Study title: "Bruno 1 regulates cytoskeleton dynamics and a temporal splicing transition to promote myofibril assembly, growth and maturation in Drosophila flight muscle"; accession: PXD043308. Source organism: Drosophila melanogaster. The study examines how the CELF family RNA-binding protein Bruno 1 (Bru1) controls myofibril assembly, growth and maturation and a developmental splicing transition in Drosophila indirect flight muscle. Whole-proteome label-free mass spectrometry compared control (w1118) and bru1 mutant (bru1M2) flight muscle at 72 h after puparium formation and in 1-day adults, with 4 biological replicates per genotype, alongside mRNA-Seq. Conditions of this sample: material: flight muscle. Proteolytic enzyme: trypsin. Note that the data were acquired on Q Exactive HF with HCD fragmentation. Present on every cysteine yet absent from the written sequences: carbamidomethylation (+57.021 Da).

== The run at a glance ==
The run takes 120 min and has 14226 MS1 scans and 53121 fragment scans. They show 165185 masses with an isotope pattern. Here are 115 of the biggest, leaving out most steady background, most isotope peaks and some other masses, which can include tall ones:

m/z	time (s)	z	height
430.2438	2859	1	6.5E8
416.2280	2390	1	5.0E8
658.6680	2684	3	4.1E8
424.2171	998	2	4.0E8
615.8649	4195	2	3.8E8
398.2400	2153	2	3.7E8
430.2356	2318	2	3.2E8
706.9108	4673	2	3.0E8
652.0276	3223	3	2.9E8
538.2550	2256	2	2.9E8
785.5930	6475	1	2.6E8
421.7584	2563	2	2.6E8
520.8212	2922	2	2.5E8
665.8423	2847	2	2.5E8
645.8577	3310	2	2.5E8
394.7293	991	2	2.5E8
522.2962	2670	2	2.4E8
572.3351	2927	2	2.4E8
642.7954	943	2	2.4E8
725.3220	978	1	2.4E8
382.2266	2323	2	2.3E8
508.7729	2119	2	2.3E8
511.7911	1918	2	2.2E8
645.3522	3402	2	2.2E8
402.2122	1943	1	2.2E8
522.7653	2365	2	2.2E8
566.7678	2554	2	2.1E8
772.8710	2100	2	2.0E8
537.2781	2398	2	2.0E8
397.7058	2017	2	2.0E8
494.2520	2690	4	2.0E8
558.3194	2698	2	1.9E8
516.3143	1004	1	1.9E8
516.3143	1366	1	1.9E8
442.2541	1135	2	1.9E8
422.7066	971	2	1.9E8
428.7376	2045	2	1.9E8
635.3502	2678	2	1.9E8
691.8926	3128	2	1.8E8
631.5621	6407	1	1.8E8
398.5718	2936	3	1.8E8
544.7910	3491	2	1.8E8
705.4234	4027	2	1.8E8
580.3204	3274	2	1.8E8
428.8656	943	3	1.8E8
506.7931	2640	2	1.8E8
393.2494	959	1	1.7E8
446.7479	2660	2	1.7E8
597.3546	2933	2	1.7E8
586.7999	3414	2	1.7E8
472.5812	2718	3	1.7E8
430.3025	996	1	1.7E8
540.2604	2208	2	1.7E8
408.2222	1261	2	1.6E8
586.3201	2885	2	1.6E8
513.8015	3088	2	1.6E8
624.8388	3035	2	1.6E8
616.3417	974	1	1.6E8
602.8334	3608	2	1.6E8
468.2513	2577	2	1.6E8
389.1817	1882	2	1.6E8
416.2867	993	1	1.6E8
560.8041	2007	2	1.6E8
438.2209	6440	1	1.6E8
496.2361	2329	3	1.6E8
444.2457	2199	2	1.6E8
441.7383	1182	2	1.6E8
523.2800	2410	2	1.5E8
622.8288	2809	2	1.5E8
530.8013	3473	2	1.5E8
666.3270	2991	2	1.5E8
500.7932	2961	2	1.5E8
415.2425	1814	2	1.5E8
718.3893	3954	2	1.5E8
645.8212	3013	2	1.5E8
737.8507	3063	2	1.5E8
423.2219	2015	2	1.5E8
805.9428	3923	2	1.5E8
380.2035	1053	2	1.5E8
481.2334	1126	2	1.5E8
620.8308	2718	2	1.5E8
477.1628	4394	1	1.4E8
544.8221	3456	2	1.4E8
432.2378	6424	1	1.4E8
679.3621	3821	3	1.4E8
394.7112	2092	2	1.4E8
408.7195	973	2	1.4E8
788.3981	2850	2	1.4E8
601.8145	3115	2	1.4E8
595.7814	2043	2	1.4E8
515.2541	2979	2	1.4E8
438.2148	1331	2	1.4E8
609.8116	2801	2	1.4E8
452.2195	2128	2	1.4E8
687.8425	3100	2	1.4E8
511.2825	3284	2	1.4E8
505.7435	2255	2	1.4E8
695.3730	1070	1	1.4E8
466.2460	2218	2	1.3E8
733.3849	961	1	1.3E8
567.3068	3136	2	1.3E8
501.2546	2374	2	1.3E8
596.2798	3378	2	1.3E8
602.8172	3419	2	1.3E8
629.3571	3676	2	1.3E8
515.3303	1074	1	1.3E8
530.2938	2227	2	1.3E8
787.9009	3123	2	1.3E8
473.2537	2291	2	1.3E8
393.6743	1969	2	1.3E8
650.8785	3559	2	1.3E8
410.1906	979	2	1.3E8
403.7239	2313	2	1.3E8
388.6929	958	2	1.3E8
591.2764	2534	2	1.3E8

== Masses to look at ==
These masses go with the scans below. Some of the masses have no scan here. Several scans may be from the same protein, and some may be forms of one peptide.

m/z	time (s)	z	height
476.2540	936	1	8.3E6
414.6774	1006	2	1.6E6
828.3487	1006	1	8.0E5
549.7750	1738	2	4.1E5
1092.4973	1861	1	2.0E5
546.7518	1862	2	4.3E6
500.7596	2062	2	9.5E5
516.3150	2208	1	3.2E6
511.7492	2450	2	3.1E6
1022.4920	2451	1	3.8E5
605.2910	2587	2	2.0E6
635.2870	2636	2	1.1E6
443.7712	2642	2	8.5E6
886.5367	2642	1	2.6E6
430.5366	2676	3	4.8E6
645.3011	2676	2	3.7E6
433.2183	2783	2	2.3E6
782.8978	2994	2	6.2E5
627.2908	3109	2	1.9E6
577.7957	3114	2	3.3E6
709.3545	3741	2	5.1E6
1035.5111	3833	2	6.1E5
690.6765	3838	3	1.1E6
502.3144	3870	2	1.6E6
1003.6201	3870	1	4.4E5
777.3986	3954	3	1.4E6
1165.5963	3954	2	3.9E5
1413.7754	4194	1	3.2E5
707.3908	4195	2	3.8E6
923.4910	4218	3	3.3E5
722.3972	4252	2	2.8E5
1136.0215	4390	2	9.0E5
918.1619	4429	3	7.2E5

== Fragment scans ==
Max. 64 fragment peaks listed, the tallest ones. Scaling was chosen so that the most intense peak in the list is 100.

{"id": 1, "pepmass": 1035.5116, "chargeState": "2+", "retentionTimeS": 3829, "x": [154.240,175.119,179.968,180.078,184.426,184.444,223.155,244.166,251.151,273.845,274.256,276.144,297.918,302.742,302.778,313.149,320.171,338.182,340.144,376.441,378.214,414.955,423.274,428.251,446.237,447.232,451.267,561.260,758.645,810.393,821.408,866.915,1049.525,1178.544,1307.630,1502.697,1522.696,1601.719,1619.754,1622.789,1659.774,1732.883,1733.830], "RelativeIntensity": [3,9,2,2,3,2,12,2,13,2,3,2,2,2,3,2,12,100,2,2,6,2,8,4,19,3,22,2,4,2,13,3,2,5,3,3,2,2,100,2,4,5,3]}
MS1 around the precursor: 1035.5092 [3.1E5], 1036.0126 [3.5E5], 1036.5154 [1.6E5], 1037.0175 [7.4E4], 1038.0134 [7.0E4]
Peptide: TVHIPSQEELDIFDAAER [almost certain]
Annotation: 175.119 y1+ | 223.155 int. HI-CO | 251.151 int. HI | 313.149 int. PSQ | 320.171 b3-H2O+ | 338.182 b3+ | 423.274 a4+ | 446.237 y4+ | 451.267 b4+ | 561.260 y5+ | 810.393 y14++ | 821.408 y7+ | 866.915 y15++ | 1049.525 y9+ | 1307.630 y11+ | 1522.696 y13+ | 1601.719 y14-H2O+ | 1619.754 y14+

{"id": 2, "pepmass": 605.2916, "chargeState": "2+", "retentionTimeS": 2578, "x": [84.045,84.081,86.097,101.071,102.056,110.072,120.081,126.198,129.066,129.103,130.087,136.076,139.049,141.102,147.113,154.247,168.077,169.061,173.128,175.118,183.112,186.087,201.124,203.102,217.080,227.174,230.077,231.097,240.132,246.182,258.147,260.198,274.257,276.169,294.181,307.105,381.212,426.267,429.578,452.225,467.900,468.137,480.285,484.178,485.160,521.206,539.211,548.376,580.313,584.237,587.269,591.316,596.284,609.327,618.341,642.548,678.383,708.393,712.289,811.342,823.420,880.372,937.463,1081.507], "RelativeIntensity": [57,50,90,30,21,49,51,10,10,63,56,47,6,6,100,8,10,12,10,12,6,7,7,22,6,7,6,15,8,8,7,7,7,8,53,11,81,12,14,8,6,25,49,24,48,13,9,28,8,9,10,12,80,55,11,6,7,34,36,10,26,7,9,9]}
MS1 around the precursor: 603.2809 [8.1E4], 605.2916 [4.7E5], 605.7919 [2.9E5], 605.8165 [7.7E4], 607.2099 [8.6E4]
Peptide: QGSNDVEVSFK [almost certain]
Annotation: 84.045 Imm-E-H2O | 84.081 Imm-K-NH3 | 101.071 a1+ | 102.056 Imm-E | 120.081 Imm-F | 129.103 y1-H2O+ | 130.087 y1-NH3+ | 147.113 y1+ | 168.077 b2-H2O+ | 169.061 b2-NH3+ | 186.087 b2+ | 230.077 int. ND | 276.169 y2-H2O+ | 294.181 y2+ | 381.212 y3+ | 480.285 y4+ | 484.178 b5-H2O+ | 485.160 b5-NH3+ | 584.237 b6-NH3+ | 591.316 y5-H2O+ | 596.284 p-H2O++ | 609.327 y5+ | 708.393 y6+ | 712.289 b7-H2O+ | 823.420 y7+ | 937.463 y8+ | 1081.507 y10+

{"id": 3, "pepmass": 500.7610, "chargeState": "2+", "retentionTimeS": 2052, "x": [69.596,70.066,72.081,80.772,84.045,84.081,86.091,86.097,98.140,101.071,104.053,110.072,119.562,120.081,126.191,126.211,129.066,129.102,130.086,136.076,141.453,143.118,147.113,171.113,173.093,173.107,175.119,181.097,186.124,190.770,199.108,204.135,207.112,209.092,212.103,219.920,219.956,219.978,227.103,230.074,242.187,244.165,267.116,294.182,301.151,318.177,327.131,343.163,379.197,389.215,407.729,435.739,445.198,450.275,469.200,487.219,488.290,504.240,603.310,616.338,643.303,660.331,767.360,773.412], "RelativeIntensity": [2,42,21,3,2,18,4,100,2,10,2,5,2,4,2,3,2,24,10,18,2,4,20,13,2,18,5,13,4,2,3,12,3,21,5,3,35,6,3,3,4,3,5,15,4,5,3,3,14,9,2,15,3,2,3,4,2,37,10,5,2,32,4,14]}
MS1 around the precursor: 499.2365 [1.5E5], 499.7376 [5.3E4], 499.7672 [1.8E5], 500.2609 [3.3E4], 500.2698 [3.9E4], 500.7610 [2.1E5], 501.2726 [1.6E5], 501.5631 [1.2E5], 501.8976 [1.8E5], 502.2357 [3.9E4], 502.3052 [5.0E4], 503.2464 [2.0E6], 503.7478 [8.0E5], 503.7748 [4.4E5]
Peptide: EPLGVDANGK isolated at M+1 [almost certain]
Annotation: 70.066 Imm-P | 72.081 Imm-V | 84.045 Imm-E-H2O | 84.081 Imm-K-NH3 | 86.097 Imm-L/I | 129.102 y1-H2O+ | 130.086 y1-NH3+ | 143.118 int. LG-CO | 147.113 y1+ | 171.113 int. LG | 186.124 y2-H2O+ | 199.108 a2+ | 204.135 y2+ | 209.092 b2-H2O+ | 227.103 b2+ | 301.151 y3-NH3+ | 318.177 y3+ | 343.163 int. GVDA | 379.197 b4-H2O+ | 389.215 y4+ | 435.739 y9++ | 487.219 y5-NH3+ | 504.240 y5+ | 603.310 y6+ | 643.303 y7-NH3+ | 660.331 y7+ | 773.412 y8+

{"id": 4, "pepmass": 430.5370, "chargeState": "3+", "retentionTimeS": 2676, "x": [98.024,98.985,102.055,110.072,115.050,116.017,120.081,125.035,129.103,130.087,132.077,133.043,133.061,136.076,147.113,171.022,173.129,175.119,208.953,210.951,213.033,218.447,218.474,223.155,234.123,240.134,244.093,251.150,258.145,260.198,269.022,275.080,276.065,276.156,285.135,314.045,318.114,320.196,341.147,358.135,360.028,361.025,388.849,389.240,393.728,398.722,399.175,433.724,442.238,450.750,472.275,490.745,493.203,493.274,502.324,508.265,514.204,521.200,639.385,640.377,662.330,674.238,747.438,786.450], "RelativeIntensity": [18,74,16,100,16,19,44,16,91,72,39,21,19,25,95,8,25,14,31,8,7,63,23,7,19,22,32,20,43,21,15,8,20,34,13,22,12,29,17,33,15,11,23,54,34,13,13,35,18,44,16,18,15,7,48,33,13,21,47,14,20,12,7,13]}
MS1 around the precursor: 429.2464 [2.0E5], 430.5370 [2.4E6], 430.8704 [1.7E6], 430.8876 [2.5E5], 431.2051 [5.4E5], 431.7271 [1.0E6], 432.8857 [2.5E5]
Peptide: NCDNFHILEK [almost certain]
Annotation: 102.055 Imm-E | 110.072 Imm-H | 120.081 Imm-F | 129.103 y1-H2O+ | 130.087 y1-NH3+ | 133.043 Imm-C(cam) | 147.113 y1+ | 223.155 int. HI-CO | 251.150 int. HI | 258.145 y2-H2O+ | 275.080 b2+ | 276.065 int. CD | 276.156 y2+ | 285.135 int. FH | 320.196 y5++ | 389.240 y3+ | 393.728 y6++ | 399.175 int. NFH | 442.238 y7-NH3++ | 450.750 y7++ | 493.274 int. HILE | 502.324 y4+ | 508.265 y8++ | 514.204 int. DNFH | 639.385 y5+ | 786.450 y6+

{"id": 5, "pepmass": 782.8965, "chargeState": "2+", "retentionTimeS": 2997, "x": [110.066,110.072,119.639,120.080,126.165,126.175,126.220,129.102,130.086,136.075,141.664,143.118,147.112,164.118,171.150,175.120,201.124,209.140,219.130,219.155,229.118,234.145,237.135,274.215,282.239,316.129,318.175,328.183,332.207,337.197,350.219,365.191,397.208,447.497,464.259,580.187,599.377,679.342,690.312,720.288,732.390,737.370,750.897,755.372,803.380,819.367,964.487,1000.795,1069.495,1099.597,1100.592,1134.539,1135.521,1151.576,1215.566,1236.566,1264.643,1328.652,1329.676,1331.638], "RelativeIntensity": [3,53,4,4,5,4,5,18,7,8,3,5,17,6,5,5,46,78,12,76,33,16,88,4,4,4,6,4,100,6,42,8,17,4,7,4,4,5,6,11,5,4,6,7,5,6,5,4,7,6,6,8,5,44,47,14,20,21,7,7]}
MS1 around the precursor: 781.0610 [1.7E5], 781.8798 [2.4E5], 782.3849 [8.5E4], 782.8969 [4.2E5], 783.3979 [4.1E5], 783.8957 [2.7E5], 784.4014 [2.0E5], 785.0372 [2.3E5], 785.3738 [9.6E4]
Peptide: HVIPAM[Oxidation]FQEVYSK [almost certain]
Annotation: 110.072 Imm-H | 120.080 Imm-F | 129.102 y1-H2O+ | 130.086 y1-NH3+ | 136.075 Imm-Y | 147.112 y1+ | 201.124 int. EV-CO | 209.140 a2+ | 229.118 int. EV | 234.145 y2+ | 237.135 b2+ | 316.129 int. PAM[Oxidation] | 332.207 b3-H2O+ | 350.219 b3+ | 397.208 y3+ | 750.897 p-CH4SO++ | 1151.576 y10-CH4SO+ | 1215.566 y10+ | 1328.652 y11+ | 1331.638 b11+
Probable second peptide in the scan: AVGHVNDTLGPELIK, 2+, precursor 781.93. Ions: 365.191 b4+ | 464.259 b5+ | 599.377 y5+ | 964.487 b10+ | 1099.597 y10+

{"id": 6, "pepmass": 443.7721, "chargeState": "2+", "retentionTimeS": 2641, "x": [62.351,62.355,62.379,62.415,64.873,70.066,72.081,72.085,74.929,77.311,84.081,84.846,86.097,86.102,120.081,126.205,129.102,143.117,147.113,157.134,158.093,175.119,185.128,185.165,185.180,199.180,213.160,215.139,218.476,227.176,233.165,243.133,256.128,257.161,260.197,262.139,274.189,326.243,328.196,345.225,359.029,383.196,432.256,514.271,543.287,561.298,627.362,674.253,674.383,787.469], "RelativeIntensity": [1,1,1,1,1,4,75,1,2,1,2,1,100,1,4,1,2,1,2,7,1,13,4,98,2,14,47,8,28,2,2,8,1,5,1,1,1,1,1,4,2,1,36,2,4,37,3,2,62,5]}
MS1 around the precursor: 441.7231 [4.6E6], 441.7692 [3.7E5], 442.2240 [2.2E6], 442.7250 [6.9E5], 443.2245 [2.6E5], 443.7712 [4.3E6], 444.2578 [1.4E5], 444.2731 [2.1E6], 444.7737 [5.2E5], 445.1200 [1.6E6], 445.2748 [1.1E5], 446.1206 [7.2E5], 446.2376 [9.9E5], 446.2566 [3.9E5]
Peptide: VLLESAVR [almost certain]
Annotation: 72.081 Imm-V | 86.097 Imm-L/I | 158.093 y1-NH3+ | 175.119 y1+ | 185.165 a2+ | 199.180 int. LL-CO | 213.160 b2+ | 215.139 int. LE-CO | 227.176 int. LL | 243.133 int. LE | 257.161 y2-NH3+ | 274.189 y2+ | 326.243 b3+ | 328.196 y3-NH3+ | 345.225 y3+ | 432.256 y4+ | 543.287 y5-H2O+ | 561.298 y5+ | 674.383 y6+ | 787.469 y7+

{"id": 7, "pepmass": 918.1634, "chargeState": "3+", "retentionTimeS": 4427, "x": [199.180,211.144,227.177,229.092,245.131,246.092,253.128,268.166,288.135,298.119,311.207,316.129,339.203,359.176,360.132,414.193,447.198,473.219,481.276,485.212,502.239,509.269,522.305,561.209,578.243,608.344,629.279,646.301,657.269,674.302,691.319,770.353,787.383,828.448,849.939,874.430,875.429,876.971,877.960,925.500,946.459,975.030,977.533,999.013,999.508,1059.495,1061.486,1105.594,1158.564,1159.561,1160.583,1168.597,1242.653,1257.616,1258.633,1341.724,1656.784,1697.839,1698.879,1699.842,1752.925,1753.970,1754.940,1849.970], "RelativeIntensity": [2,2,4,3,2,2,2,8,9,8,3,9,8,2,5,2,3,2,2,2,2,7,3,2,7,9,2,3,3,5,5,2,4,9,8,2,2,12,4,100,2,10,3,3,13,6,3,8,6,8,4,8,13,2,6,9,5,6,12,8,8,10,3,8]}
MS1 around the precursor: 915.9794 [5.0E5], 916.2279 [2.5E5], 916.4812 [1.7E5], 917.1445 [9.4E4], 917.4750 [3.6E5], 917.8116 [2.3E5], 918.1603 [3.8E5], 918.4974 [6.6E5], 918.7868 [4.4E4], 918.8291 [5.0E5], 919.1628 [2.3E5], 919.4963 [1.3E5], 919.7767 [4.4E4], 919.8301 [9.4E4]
Peptide: AFNNMLIVPPGSGIVHQVNLEYLAR [almost certain]
Annotation: 199.180 int. LI-CO | 227.177 int. LI | 229.092 int. NN | 245.131 int. ML | 246.092 int. NM | 316.129 b3-NH3+ | 359.176 int. NML | 360.132 int. NNM | 447.198 b4+ | 473.219 int. NNML | 509.269 int. PPGSGI | 522.305 y4+ | 561.209 b5-NH3+ | 578.243 b5+ | 674.302 b6-NH3+ | 691.319 b6+ | 787.383 b7-NH3+ | 828.448 y15++ | 876.971 y16++ | 925.500 y17++ | 975.030 y18++ | 977.533 y8+ | 1105.594 y9+ | 1242.653 y10+ | 1341.724 y11+ | 1752.925 y16+ | 1849.970 y17+

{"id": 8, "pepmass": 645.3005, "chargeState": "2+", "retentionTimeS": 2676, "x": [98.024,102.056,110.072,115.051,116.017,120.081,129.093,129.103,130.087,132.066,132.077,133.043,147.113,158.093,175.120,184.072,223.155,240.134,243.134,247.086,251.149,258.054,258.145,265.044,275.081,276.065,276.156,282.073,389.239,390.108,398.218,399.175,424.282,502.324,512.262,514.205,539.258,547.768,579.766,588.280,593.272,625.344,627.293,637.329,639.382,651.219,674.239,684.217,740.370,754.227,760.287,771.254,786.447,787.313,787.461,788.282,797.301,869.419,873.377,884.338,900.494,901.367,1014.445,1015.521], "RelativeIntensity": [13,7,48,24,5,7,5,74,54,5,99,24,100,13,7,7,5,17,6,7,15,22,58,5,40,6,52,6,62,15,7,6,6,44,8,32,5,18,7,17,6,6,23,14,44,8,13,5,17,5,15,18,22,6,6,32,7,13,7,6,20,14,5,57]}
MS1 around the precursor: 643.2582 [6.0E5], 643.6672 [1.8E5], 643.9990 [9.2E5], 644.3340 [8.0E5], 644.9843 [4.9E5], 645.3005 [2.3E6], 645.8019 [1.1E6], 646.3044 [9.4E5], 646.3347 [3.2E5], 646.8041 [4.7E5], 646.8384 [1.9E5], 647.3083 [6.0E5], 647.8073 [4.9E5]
The same neutral mass as scan 4, at another charge and at about the same time. The peaks in common include scan 4's b2+, y1+, y2+, y3+, y4+, y5+ and y6+.
Peptide: NCDNFHILEK [almost certain]
Annotation: 102.056 Imm-E | 110.072 Imm-H | 120.081 Imm-F | 129.103 y1-H2O+ | 130.087 y1-NH3+ | 133.043 Imm-C(cam) | 147.113 y1+ | 223.155 int. HI-CO | 243.134 int. LE | 247.086 a2+ | 251.149 int. HI | 258.054 b2-NH3+ | 258.145 y2-H2O+ | 275.081 b2+ | 276.065 int. CD | 276.156 y2+ | 389.239 y3+ | 390.108 b3+ | 398.218 int. FHI | 399.175 int. NFH | 502.324 y4+ | 512.262 int. NFHI | 514.205 int. DNFH | 579.766 y9-NH3++ | 588.280 y9++ | 639.382 y5+ | 651.219 b5+ | 760.287 a6+ | 771.254 b6-NH3+ | 786.447 y6+ | 788.282 b6+ | 884.338 b7-NH3+ | 900.494 y7+ | 901.367 b7+ | 1014.445 b8+ | 1015.521 y8+

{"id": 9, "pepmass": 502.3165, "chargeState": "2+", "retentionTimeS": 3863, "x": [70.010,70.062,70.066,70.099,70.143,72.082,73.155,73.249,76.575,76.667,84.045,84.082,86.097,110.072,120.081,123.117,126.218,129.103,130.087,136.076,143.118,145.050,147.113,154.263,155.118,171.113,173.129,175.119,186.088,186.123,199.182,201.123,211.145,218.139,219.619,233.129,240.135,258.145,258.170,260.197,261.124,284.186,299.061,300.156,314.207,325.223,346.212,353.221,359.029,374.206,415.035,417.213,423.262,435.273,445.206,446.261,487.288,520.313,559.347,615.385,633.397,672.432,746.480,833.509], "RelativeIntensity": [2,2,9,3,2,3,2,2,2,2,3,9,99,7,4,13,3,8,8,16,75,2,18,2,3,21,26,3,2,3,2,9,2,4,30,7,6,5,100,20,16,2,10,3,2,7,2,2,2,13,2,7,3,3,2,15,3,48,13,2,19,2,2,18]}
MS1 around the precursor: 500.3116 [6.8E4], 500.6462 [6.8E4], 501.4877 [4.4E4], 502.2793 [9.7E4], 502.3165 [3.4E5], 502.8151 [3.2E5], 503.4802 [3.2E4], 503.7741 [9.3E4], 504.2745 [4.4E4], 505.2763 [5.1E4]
Peptide: GLSILPYIK [highly likely]
Annotation: 70.066 Imm-P | 84.082 Imm-K-NH3 | 86.097 Imm-L/I | 129.103 y1-H2O+ | 130.087 y1-NH3+ | 136.076 Imm-Y | 143.118 a2+ | 147.113 y1+ | 171.113 b2+ | 173.129 int. LS-CO | 201.123 int. LS | 211.145 int. LP | 233.129 int. PY-CO | 240.135 b3-H2O+ | 258.145 b3+ | 260.197 y2+ | 261.124 int. PY | 314.207 int. LSI | 353.221 b4-H2O+ | 374.206 int. LPY | 423.262 y3+ | 487.288 int. ILPY | 520.313 y4+ | 633.397 y5+ | 746.480 y6+ | 833.509 y7+

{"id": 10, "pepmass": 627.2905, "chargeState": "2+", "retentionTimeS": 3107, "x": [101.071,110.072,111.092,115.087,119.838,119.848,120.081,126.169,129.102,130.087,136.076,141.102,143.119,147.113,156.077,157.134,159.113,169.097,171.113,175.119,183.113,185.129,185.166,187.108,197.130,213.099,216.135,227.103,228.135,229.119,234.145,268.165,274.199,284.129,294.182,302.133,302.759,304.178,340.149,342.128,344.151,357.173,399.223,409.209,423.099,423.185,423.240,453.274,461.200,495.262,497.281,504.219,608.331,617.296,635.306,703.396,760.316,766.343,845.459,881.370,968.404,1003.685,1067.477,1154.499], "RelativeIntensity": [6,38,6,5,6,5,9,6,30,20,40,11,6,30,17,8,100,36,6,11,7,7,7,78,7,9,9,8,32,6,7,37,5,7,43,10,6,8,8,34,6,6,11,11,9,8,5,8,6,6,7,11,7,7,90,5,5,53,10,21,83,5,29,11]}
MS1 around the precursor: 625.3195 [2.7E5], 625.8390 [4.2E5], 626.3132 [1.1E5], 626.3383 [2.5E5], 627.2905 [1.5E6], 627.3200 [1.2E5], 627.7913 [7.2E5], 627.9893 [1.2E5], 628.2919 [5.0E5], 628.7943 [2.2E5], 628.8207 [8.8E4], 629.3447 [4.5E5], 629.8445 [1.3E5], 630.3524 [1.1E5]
Peptide: VSVSDMPEDFK [almost certain]
Annotation: 120.081 Imm-F | 129.102 y1-H2O+ | 130.087 y1-NH3+ | 147.113 y1+ | 159.113 a2+ | 169.097 b2-H2O+ | 187.108 b2+ | 227.103 int. PE | 268.165 b3-H2O+ | 294.182 y2+ | 302.133 int. VSD | 342.128 int. PED | 409.209 y3+ | 617.296 y5-H2O+ | 635.306 y5+ | 766.343 y6+ | 881.370 y7+ | 968.404 y8+ | 1067.477 y9+ | 1154.499 y10+

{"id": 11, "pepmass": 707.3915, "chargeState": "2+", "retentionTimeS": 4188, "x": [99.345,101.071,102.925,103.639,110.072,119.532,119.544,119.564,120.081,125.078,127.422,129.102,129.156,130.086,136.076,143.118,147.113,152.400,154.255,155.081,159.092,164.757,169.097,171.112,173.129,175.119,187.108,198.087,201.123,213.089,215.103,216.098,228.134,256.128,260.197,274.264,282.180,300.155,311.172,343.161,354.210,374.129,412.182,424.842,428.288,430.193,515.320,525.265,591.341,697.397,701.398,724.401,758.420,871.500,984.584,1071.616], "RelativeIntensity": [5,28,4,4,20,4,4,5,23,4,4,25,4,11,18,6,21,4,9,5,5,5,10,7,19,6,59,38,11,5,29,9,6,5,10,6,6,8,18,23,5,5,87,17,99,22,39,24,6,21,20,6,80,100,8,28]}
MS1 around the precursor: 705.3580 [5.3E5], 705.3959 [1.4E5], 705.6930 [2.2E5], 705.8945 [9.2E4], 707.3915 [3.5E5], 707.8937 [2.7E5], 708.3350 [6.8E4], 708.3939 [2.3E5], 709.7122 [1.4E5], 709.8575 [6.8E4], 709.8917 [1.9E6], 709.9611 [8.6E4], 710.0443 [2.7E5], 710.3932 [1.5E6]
Peptide: DVQSILGWSPALK [almost certain]
Annotation: 101.071 Imm-Q | 129.102 y1-H2O+ | 130.086 y1-NH3+ | 143.118 int. LG-CO | 147.113 y1+ | 159.092 Imm-W | 169.097 int. PA | 171.112 int. LG | 173.129 int. SI-CO | 187.108 a2+ | 198.087 int. QS-H2O | 201.123 int. SI | 215.103 b2+ | 216.098 int. QS | 228.134 int. VQ | 256.128 int. SPA | 260.197 y2+ | 282.180 int. PAL | 343.161 b3+ | 412.182 b4-H2O+ | 428.288 y4+ | 430.193 b4+ | 515.320 y5+ | 525.265 b5-H2O+ | 591.341 y11-H2O++ | 701.398 y6+ | 758.420 y7+ | 871.500 y8+ | 984.584 y9+ | 1071.616 y10+

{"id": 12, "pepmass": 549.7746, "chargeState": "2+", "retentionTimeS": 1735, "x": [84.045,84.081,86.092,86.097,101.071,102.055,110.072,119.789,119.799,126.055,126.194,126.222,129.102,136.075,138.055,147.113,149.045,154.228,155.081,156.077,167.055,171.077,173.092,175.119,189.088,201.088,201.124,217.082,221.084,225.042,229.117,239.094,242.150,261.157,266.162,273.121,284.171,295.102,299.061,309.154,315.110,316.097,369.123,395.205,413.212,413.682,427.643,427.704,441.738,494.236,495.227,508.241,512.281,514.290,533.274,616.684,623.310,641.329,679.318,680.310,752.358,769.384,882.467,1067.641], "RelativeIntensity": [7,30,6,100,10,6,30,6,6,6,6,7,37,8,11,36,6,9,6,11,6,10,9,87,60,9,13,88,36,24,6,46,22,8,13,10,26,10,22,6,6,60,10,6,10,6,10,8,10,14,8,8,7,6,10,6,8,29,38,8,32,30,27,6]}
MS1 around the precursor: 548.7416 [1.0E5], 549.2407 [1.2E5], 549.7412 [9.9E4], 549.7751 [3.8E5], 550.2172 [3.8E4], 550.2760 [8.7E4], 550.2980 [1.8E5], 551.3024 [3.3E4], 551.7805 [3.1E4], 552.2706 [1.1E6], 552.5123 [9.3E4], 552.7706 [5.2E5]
Peptide: SEIQEVEHK [almost certain]
Annotation: 84.045 Imm-E-H2O | 84.081 Imm-K-NH3 | 86.097 Imm-L/I | 101.071 Imm-Q | 102.055 Imm-E | 110.072 Imm-H | 129.102 y1-H2O+ | 147.113 y1+ | 189.088 a2+ | 201.124 int. EV-CO | 217.082 b2+ | 229.117 int. EV | 242.150 int. IQ | 266.162 y2-H2O+ | 284.171 y2+ | 395.205 y3-H2O+ | 413.212 y3+ | 441.738 y7++ | 512.281 y4+ | 623.310 y5-H2O+ | 641.329 y5+ | 752.358 y6-NH3+ | 769.384 y6+ | 882.467 y7+

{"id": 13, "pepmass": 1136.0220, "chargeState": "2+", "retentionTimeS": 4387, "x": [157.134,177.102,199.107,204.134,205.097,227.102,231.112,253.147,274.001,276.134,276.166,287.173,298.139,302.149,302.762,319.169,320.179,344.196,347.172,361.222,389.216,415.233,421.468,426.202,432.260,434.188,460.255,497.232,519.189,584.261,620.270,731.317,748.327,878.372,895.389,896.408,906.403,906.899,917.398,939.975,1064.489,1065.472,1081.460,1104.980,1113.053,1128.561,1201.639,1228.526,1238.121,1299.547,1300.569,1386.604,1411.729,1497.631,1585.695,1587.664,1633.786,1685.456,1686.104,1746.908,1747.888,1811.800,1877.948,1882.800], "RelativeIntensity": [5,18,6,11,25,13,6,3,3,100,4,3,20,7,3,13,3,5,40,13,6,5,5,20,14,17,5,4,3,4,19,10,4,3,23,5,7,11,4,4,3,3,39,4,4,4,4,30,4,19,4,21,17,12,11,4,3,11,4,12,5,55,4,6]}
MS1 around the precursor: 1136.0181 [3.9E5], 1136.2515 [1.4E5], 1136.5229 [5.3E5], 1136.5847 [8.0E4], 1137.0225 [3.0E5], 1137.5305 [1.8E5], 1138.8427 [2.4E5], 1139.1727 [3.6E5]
Peptide: GFAIAPEAQSAFGEFQWDDGK [almost certain]
Annotation: 177.102 a2+ | 199.107 int. PE-CO | 204.134 y2+ | 205.097 b2+ | 227.102 int. PE | 276.134 b3+ | 298.139 int. APE | 361.222 a4+ | 389.216 b4+ | 426.202 int. PEAQ | 432.260 a5+ | 434.188 y4+ | 460.255 b5+ | 620.270 y5+ | 748.327 y6+ | 878.372 y7-NH3+ | 895.389 y7+ | 906.403 y16++ | 906.899 y16++ isotope | 1081.460 y9+ | 1228.526 y10+ | 1299.547 y11+ | 1386.604 y12+ | 1497.631 y13-NH3+ | 1585.695 y14+ | 1633.786 b16-H2O+ | 1811.800 y16+ | 1882.800 y17+

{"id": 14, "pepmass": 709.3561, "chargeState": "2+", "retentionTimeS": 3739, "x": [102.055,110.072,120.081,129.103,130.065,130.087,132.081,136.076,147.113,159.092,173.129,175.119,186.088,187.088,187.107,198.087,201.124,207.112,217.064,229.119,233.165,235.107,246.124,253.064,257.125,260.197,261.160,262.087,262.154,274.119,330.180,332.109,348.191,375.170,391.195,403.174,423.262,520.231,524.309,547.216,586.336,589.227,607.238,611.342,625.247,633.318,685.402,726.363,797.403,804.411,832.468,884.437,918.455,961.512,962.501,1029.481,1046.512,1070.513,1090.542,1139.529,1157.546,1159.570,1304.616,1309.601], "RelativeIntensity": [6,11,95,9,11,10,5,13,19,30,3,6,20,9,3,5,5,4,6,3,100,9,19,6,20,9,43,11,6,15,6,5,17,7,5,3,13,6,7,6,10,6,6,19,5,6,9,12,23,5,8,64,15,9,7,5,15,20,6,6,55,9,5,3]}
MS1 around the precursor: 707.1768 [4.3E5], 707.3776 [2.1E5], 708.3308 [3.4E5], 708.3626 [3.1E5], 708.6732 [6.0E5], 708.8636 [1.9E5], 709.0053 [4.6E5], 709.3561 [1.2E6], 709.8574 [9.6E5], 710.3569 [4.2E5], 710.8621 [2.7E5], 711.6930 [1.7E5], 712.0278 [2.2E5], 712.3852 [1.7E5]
Peptide: LFSWSADSTYIK [almost certain]
Annotation: 120.081 Imm-F | 129.103 y1-H2O+ | 130.087 y1-NH3+ | 136.076 Imm-Y | 147.113 y1+ | 159.092 Imm-W | 207.112 int. FS-CO | 233.165 a2+ | 235.107 int. FS | 246.124 int. SW-CO | 260.197 y2+ | 261.160 b2+ | 274.119 int. SW | 330.180 b3-H2O+ | 348.191 b3+ | 423.262 y3+ | 524.309 y4+ | 611.342 y5+ | 726.363 y6+ | 797.403 y7+ | 884.437 y8+ | 1070.513 y9+ | 1139.529 y10-H2O+ | 1157.546 y10+ | 1304.616 y11+
Probable second peptide in the scan: M[Oxidation]NLSEDVDLEEFVARPDK, 3+, precursor 708.34. Ions: 262.087 b2+ | 375.170 b3+ | 685.402 y6+ | 832.468 y7+ | 961.512 y8+

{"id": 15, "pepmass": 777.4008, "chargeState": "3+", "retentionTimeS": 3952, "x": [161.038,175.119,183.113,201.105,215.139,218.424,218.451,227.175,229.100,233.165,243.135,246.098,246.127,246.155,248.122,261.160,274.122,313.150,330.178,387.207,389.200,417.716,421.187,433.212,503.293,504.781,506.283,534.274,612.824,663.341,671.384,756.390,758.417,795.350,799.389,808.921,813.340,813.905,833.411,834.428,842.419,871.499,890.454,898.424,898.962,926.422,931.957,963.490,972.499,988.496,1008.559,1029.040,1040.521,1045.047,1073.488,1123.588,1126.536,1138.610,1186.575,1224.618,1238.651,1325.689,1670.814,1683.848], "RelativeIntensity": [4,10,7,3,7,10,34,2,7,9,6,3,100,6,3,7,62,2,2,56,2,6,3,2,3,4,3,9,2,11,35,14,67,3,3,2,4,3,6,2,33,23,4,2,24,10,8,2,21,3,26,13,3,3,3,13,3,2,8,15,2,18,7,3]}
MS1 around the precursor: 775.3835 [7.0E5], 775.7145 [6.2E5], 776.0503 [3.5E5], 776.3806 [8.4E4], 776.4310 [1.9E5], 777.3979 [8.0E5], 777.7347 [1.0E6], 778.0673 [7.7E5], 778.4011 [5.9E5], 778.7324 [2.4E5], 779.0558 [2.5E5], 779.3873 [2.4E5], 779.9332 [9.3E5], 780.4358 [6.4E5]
Peptide: CLLFLGDSVTTDHISPAGSIAR [almost certain]
Annotation: 175.119 y1+ | 227.175 int. LL | 233.165 int. LF-CO | 246.127 a2+ | 246.155 y2+ | 261.160 int. LF | 274.122 b2+ | 313.150 int. SPAG | 387.207 b3+ | 389.200 int. SVTT | 503.293 y5+ | 504.781 y10++ | 506.283 a4+ | 534.274 b4+ | 612.824 y12++ | 663.341 y13++ | 671.384 y7+ | 756.390 y15++ | 758.417 y8+ | 813.905 y16++ | 833.411 y17-H2O++ | 842.419 y17++ | 871.499 y9+ | 890.454 y18-NH3++ | 898.962 y18++ | 963.490 y19-H2O++ | 972.499 y19++ | 1008.559 y10+ | 1029.040 y20++ | 1123.588 y11+ | 1224.618 y12+ | 1325.689 y13+ | 1683.848 y17+

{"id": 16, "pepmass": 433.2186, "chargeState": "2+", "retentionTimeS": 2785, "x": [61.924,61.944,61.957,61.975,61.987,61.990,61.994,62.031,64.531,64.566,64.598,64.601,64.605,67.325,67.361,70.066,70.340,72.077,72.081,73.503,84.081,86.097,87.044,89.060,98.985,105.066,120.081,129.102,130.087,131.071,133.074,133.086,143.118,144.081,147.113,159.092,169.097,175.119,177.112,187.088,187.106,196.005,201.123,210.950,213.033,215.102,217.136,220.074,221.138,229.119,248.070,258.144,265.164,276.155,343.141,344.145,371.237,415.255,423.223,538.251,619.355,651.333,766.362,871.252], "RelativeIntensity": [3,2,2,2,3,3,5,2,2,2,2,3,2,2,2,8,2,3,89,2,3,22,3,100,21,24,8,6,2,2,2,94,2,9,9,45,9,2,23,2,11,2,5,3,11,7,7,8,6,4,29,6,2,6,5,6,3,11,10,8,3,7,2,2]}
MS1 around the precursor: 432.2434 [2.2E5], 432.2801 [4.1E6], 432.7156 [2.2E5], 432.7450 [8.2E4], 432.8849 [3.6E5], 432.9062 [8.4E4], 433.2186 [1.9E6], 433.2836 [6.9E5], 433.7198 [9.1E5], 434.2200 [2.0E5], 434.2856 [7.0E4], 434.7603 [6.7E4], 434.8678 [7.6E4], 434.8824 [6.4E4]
Peptide: VDIDFEK [almost certain]
Annotation: 72.081 Imm-V | 84.081 Imm-K-NH3 | 86.097 Imm-L/I | 120.081 Imm-F | 129.102 y1-H2O+ | 130.087 y1-NH3+ | 147.113 y1+ | 187.106 a2+ | 215.102 b2+ | 258.144 y2-H2O+ | 276.155 y2+ | 344.145 int. DID | 423.223 y3+ | 538.251 y4+ | 651.333 y5+ | 766.362 y6+

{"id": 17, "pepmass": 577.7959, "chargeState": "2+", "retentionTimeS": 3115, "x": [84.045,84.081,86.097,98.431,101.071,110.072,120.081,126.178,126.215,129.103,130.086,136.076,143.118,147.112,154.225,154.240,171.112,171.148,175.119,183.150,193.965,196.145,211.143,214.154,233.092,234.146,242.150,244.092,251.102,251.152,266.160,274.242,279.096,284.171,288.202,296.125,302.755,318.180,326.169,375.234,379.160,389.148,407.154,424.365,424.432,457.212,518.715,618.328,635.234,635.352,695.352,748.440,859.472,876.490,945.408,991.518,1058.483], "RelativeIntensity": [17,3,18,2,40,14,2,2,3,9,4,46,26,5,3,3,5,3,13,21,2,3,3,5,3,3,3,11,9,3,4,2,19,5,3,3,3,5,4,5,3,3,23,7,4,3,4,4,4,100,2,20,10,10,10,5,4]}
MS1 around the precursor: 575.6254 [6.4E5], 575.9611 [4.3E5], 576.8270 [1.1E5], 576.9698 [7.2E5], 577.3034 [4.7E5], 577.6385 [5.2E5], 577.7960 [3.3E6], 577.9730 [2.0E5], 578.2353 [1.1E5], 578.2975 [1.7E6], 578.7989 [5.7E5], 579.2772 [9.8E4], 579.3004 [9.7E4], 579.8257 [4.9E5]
Peptide: YDQLPYSIR [almost certain]
Annotation: 84.045 Imm-Q-NH3 | 86.097 Imm-L/I | 101.071 Imm-Q | 136.076 Imm-Y | 175.119 y1+ | 183.150 int. LP-CO | 211.143 int. LP | 214.154 int. QL-CO | 242.150 int. QL | 244.092 int. DQ | 251.102 a2+ | 279.096 b2+ | 288.202 y2+ | 318.180 y5++ | 375.234 y3+ | 379.160 a3+ | 389.148 b3-H2O+ | 407.154 b3+ | 618.328 y5-NH3+ | 635.352 y5+ | 748.440 y6+ | 859.472 y7-NH3+ | 876.490 y7+ | 991.518 y8+

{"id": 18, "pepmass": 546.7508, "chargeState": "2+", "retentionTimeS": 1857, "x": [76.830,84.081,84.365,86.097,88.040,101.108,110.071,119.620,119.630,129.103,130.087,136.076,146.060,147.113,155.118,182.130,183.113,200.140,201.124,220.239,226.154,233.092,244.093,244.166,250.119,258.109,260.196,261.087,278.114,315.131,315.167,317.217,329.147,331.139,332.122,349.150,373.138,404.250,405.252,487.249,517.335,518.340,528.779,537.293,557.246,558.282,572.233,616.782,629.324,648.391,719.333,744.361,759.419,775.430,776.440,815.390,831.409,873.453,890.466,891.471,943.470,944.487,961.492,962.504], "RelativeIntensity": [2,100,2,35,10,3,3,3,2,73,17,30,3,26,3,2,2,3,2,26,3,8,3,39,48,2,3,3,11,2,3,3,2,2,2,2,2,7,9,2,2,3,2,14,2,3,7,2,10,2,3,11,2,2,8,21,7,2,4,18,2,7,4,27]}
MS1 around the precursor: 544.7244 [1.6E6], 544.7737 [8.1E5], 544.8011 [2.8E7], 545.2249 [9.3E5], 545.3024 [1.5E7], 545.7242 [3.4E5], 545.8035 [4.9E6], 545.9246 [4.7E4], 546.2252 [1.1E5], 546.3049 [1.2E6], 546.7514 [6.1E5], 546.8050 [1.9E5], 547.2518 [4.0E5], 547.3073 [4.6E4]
Peptide: NYADAAQDPK [almost certain]
Annotation: 84.081 Imm-K-NH3 | 88.040 Imm-D | 101.108 Imm-K | 129.103 y1-H2O+ | 130.087 y1-NH3+ | 136.076 Imm-Y | 147.113 y1+ | 226.154 y2-H2O+ | 244.166 y2+ | 250.119 a2+ | 258.109 int. ADA | 261.087 b2-NH3+ | 278.114 b2+ | 315.131 int. AQD | 315.167 y6++ | 329.147 int. ADAA | 331.139 b3-H2O+ | 332.122 b3-NH3+ | 349.150 b3+ | 487.249 y4+ | 558.282 y5+ | 629.324 y6+ | 744.361 y7+ | 815.390 y8+

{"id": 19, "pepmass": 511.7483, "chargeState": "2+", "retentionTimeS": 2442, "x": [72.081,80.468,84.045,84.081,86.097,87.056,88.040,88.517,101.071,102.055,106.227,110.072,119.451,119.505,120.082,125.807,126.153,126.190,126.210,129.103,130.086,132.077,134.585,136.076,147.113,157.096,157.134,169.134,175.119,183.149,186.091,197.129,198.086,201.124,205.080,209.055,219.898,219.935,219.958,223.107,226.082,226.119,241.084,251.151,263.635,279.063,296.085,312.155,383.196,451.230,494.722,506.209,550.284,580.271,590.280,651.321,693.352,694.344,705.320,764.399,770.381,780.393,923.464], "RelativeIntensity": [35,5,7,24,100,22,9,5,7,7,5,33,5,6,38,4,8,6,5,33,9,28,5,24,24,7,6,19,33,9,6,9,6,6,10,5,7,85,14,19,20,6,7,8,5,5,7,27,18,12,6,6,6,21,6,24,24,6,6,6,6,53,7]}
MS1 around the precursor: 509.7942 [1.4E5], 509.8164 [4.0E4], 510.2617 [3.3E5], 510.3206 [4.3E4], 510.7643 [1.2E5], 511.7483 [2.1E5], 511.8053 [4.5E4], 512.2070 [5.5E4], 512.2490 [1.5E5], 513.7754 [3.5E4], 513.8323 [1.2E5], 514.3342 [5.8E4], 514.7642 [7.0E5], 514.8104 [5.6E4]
Peptide: NQSLEFER [almost certain]
Annotation: 84.045 Imm-E-H2O | 86.097 Imm-L/I | 87.056 a1+ | 101.071 Imm-Q | 102.055 Imm-E | 120.082 Imm-F | 175.119 y1+ | 226.082 b2-NH3+ | 451.230 y3+ | 580.271 y4+ | 693.352 y5+ | 780.393 y6+

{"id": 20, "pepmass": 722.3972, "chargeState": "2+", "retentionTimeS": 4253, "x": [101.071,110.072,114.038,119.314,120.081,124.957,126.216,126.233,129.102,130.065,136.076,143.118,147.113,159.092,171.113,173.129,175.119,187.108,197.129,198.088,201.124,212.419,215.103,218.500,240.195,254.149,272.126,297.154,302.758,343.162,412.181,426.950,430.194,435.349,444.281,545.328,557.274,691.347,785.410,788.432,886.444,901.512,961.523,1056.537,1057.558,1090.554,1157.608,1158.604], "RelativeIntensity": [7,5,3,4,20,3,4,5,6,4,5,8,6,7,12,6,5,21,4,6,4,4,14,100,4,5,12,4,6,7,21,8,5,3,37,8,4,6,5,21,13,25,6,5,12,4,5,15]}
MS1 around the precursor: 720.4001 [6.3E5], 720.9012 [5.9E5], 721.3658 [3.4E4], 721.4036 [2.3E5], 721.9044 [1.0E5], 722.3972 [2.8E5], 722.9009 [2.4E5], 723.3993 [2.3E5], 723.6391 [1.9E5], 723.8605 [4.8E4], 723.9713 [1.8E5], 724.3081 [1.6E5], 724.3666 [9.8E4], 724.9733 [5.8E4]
Peptide: DVQSILGWTPSLK [almost certain]
Annotation: 101.071 Imm-Q | 129.102 y1-H2O+ | 147.113 y1+ | 159.092 Imm-W | 187.108 a2+ | 215.103 b2+ | 343.162 b3+ | 412.181 b4-H2O+ | 430.194 b4+ | 444.281 y4+ | 545.328 y5+ | 788.432 y7+ | 901.512 y8+

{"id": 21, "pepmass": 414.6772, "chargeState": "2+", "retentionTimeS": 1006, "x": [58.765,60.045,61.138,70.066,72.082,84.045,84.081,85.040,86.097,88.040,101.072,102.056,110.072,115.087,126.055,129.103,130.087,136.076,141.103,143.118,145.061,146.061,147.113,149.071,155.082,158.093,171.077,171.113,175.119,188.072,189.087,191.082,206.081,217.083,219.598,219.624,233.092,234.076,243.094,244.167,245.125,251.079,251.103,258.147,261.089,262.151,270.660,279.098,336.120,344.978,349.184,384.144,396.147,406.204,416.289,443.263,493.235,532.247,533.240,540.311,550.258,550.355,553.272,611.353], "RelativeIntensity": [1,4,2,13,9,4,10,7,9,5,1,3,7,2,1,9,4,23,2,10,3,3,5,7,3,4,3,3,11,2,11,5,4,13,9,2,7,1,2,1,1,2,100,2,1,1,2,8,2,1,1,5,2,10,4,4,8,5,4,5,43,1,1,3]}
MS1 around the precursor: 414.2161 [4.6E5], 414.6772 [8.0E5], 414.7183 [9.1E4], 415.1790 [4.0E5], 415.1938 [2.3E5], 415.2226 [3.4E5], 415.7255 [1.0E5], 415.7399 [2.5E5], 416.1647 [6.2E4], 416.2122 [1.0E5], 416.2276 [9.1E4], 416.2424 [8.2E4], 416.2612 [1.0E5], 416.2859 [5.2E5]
Peptide: DYGSGSSR [almost certain]
Annotation: 60.045 Imm-S | 88.040 a1+ | 136.076 Imm-Y | 145.061 int. GS | 158.093 y1-NH3+ | 175.119 y1+ | 245.125 y2-NH3+ | 251.103 a2+ | 261.089 b2-H2O+ | 262.151 y2+ | 279.098 b2+ | 336.120 b3+ | 349.184 y3+ | 406.204 y4+ | 493.235 y5+ | 532.247 y6-H2O+ | 533.240 y6-NH3+ | 550.258 y6+

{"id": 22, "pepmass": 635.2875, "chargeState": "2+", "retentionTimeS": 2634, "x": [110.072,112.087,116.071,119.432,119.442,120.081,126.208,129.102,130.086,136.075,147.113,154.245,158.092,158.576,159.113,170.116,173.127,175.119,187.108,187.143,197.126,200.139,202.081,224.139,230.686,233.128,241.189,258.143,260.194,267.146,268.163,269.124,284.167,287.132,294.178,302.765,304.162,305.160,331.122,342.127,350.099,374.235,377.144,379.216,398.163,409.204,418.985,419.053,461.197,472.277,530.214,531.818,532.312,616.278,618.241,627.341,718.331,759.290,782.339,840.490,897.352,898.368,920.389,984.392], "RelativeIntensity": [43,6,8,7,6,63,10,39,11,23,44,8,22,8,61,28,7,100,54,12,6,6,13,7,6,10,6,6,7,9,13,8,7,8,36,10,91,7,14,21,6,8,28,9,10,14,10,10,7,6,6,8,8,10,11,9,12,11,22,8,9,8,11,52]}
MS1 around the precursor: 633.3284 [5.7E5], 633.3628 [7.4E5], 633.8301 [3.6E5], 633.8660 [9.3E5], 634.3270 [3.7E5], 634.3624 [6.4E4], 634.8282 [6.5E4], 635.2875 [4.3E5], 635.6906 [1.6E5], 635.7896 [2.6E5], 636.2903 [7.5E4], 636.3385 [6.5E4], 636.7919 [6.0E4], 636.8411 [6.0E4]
Relative to scan 10, this peptide measures about 15.99 Da heavier. The peaks in common include scan 10's b2+, y1+, y2+ and y3+. Moved by the same mass: scan 10's y6+ to 782.339, y7+ to 897.352, y8+ to 984.392.
Peptide: VSVSDM[Oxidation]PEDFK [almost certain]
Annotation: 120.081 Imm-F | 129.102 y1-H2O+ | 130.086 y1-NH3+ | 147.113 y1+ | 159.113 a2+ | 187.108 b2+ | 268.163 b3-H2O+ | 294.178 y2+ | 342.127 int. PED | 350.099 int. SDM[Oxidation] | 409.204 y3+ | 782.339 y6+ | 897.352 y7+ | 920.389 y8-CH4SO+ | 984.392 y8+

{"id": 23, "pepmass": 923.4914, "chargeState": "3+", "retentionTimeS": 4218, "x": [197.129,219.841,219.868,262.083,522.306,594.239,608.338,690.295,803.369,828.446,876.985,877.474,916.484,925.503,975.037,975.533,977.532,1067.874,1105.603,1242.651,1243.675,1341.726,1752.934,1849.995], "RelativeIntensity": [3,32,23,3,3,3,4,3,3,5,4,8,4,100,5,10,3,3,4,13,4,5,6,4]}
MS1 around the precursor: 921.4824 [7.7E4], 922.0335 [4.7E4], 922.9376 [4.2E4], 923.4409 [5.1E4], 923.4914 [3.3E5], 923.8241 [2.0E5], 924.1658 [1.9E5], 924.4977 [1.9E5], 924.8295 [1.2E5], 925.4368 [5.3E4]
Relative to scan 7, this peptide measures about 15.98 Da heavier. Recurring here: scan 7's y10+, y11+, y15++, y16+, y16++, y17+, y17++ and y18++. Shifted by that mass: that scan's b5+ to 594.239.
Peptide: AFNNM[Oxidation]LIVPPGSGIVHQVNLEYLAR [highly likely]
Annotation: 197.129 int. VP | 522.306 y4+ | 594.239 b5+ | 690.295 b6-NH3+ | 803.369 b7-NH3+ | 828.446 y15++ | 876.985 y16++ | 916.484 y17-H2O++ | 925.503 y17++ | 975.037 y18++ | 975.533 y18++ isotope | 977.532 y8+ | 1105.603 y9+ | 1242.651 y10+ | 1341.726 y11+ | 1752.934 y16+ | 1849.995 y17+

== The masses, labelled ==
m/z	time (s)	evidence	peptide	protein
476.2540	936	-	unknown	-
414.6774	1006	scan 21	DYGSGSSR	Cytoplasmic aconitate hydratase (C7LA95)
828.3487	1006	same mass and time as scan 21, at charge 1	DYGSGSSR	Cytoplasmic aconitate hydratase (C7LA95)
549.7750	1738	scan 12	SEIQEVEHK	a variant or close relative of Cytoplasmic aconitate hydratase (C7LA95)
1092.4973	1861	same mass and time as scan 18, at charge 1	NYADAAQDPK	Cytoplasmic aconitate hydratase (C7LA95)
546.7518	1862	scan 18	NYADAAQDPK	Cytoplasmic aconitate hydratase (C7LA95)
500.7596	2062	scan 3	EPLGVDANGK isolated at M+1	Cytoplasmic aconitate hydratase (C7LA95)
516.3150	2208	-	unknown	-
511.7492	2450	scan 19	NQSLEFER	Cytoplasmic aconitate hydratase (C7LA95)
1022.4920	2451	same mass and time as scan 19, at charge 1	NQSLEFER	Cytoplasmic aconitate hydratase (C7LA95)
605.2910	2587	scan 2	QGSNDVEVSFK	Cytoplasmic aconitate hydratase (C7LA95)
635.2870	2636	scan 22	VSVSDM[Oxidation]PEDFK	Cytoplasmic aconitate hydratase (C7LA95)
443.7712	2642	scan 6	VLLESAVR	Cytoplasmic aconitate hydratase (C7LA95)
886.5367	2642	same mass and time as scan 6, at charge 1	VLLESAVR	Cytoplasmic aconitate hydratase (C7LA95)
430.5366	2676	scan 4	NCDNFHILEK	Cytoplasmic aconitate hydratase (C7LA95)
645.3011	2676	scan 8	NCDNFHILEK	Cytoplasmic aconitate hydratase (C7LA95)
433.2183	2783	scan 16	VDIDFEK	Cytoplasmic aconitate hydratase (C7LA95)
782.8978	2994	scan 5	HVIPAM[Oxidation]FQEVYSK	Cytoplasmic aconitate hydratase (C7LA95)
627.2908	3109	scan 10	VSVSDMPEDFK	Cytoplasmic aconitate hydratase (C7LA95)
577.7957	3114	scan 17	YDQLPYSIR	Cytoplasmic aconitate hydratase (C7LA95)
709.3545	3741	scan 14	LFSWSADSTYIK	Cytoplasmic aconitate hydratase (C7LA95)
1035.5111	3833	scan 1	TVHIPSQEELDIFDAAER	Cytoplasmic aconitate hydratase (C7LA95)
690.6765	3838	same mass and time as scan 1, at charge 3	TVHIPSQEELDIFDAAER	Cytoplasmic aconitate hydratase (C7LA95)
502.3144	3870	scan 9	GLSILPYIK	Cytoplasmic aconitate hydratase (C7LA95)
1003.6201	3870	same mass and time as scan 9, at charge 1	GLSILPYIK	Cytoplasmic aconitate hydratase (C7LA95)
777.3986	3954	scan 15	CLLFLGDSVTTDHISPAGSIAR	Cytoplasmic aconitate hydratase (C7LA95)
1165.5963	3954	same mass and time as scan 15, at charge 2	CLLFLGDSVTTDHISPAGSIAR	Cytoplasmic aconitate hydratase (C7LA95)
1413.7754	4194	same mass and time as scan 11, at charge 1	DVQSILGWSPALK	Cytoplasmic aconitate hydratase (C7LA95)
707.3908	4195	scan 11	DVQSILGWSPALK	Cytoplasmic aconitate hydratase (C7LA95)
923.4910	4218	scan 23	AFNNM[Oxidation]LIVPPGSGIVHQVNLEYLAR	Cytoplasmic aconitate hydratase (C7LA95)
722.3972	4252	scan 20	DVQSILGWTPSLK	a variant or close relative of Cytoplasmic aconitate hydratase (C7LA95)
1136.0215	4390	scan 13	GFAIAPEAQSAFGEFQWDDGK	Cytoplasmic aconitate hydratase (C7LA95)
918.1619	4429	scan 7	AFNNMLIVPPGSGIVHQVNLEYLAR	Cytoplasmic aconitate hydratase (C7LA95)

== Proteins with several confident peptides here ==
- Scans 1, 2, 3, 4, 5, 6, 7, 8, 9, 10, 11, 12, 13, 14, 15, 16, 17, 18, 19, 20, 21, 22 and 23: 20 peptides of Cytoplasmic aconitate hydratase (C7LA95) or of its close relatives.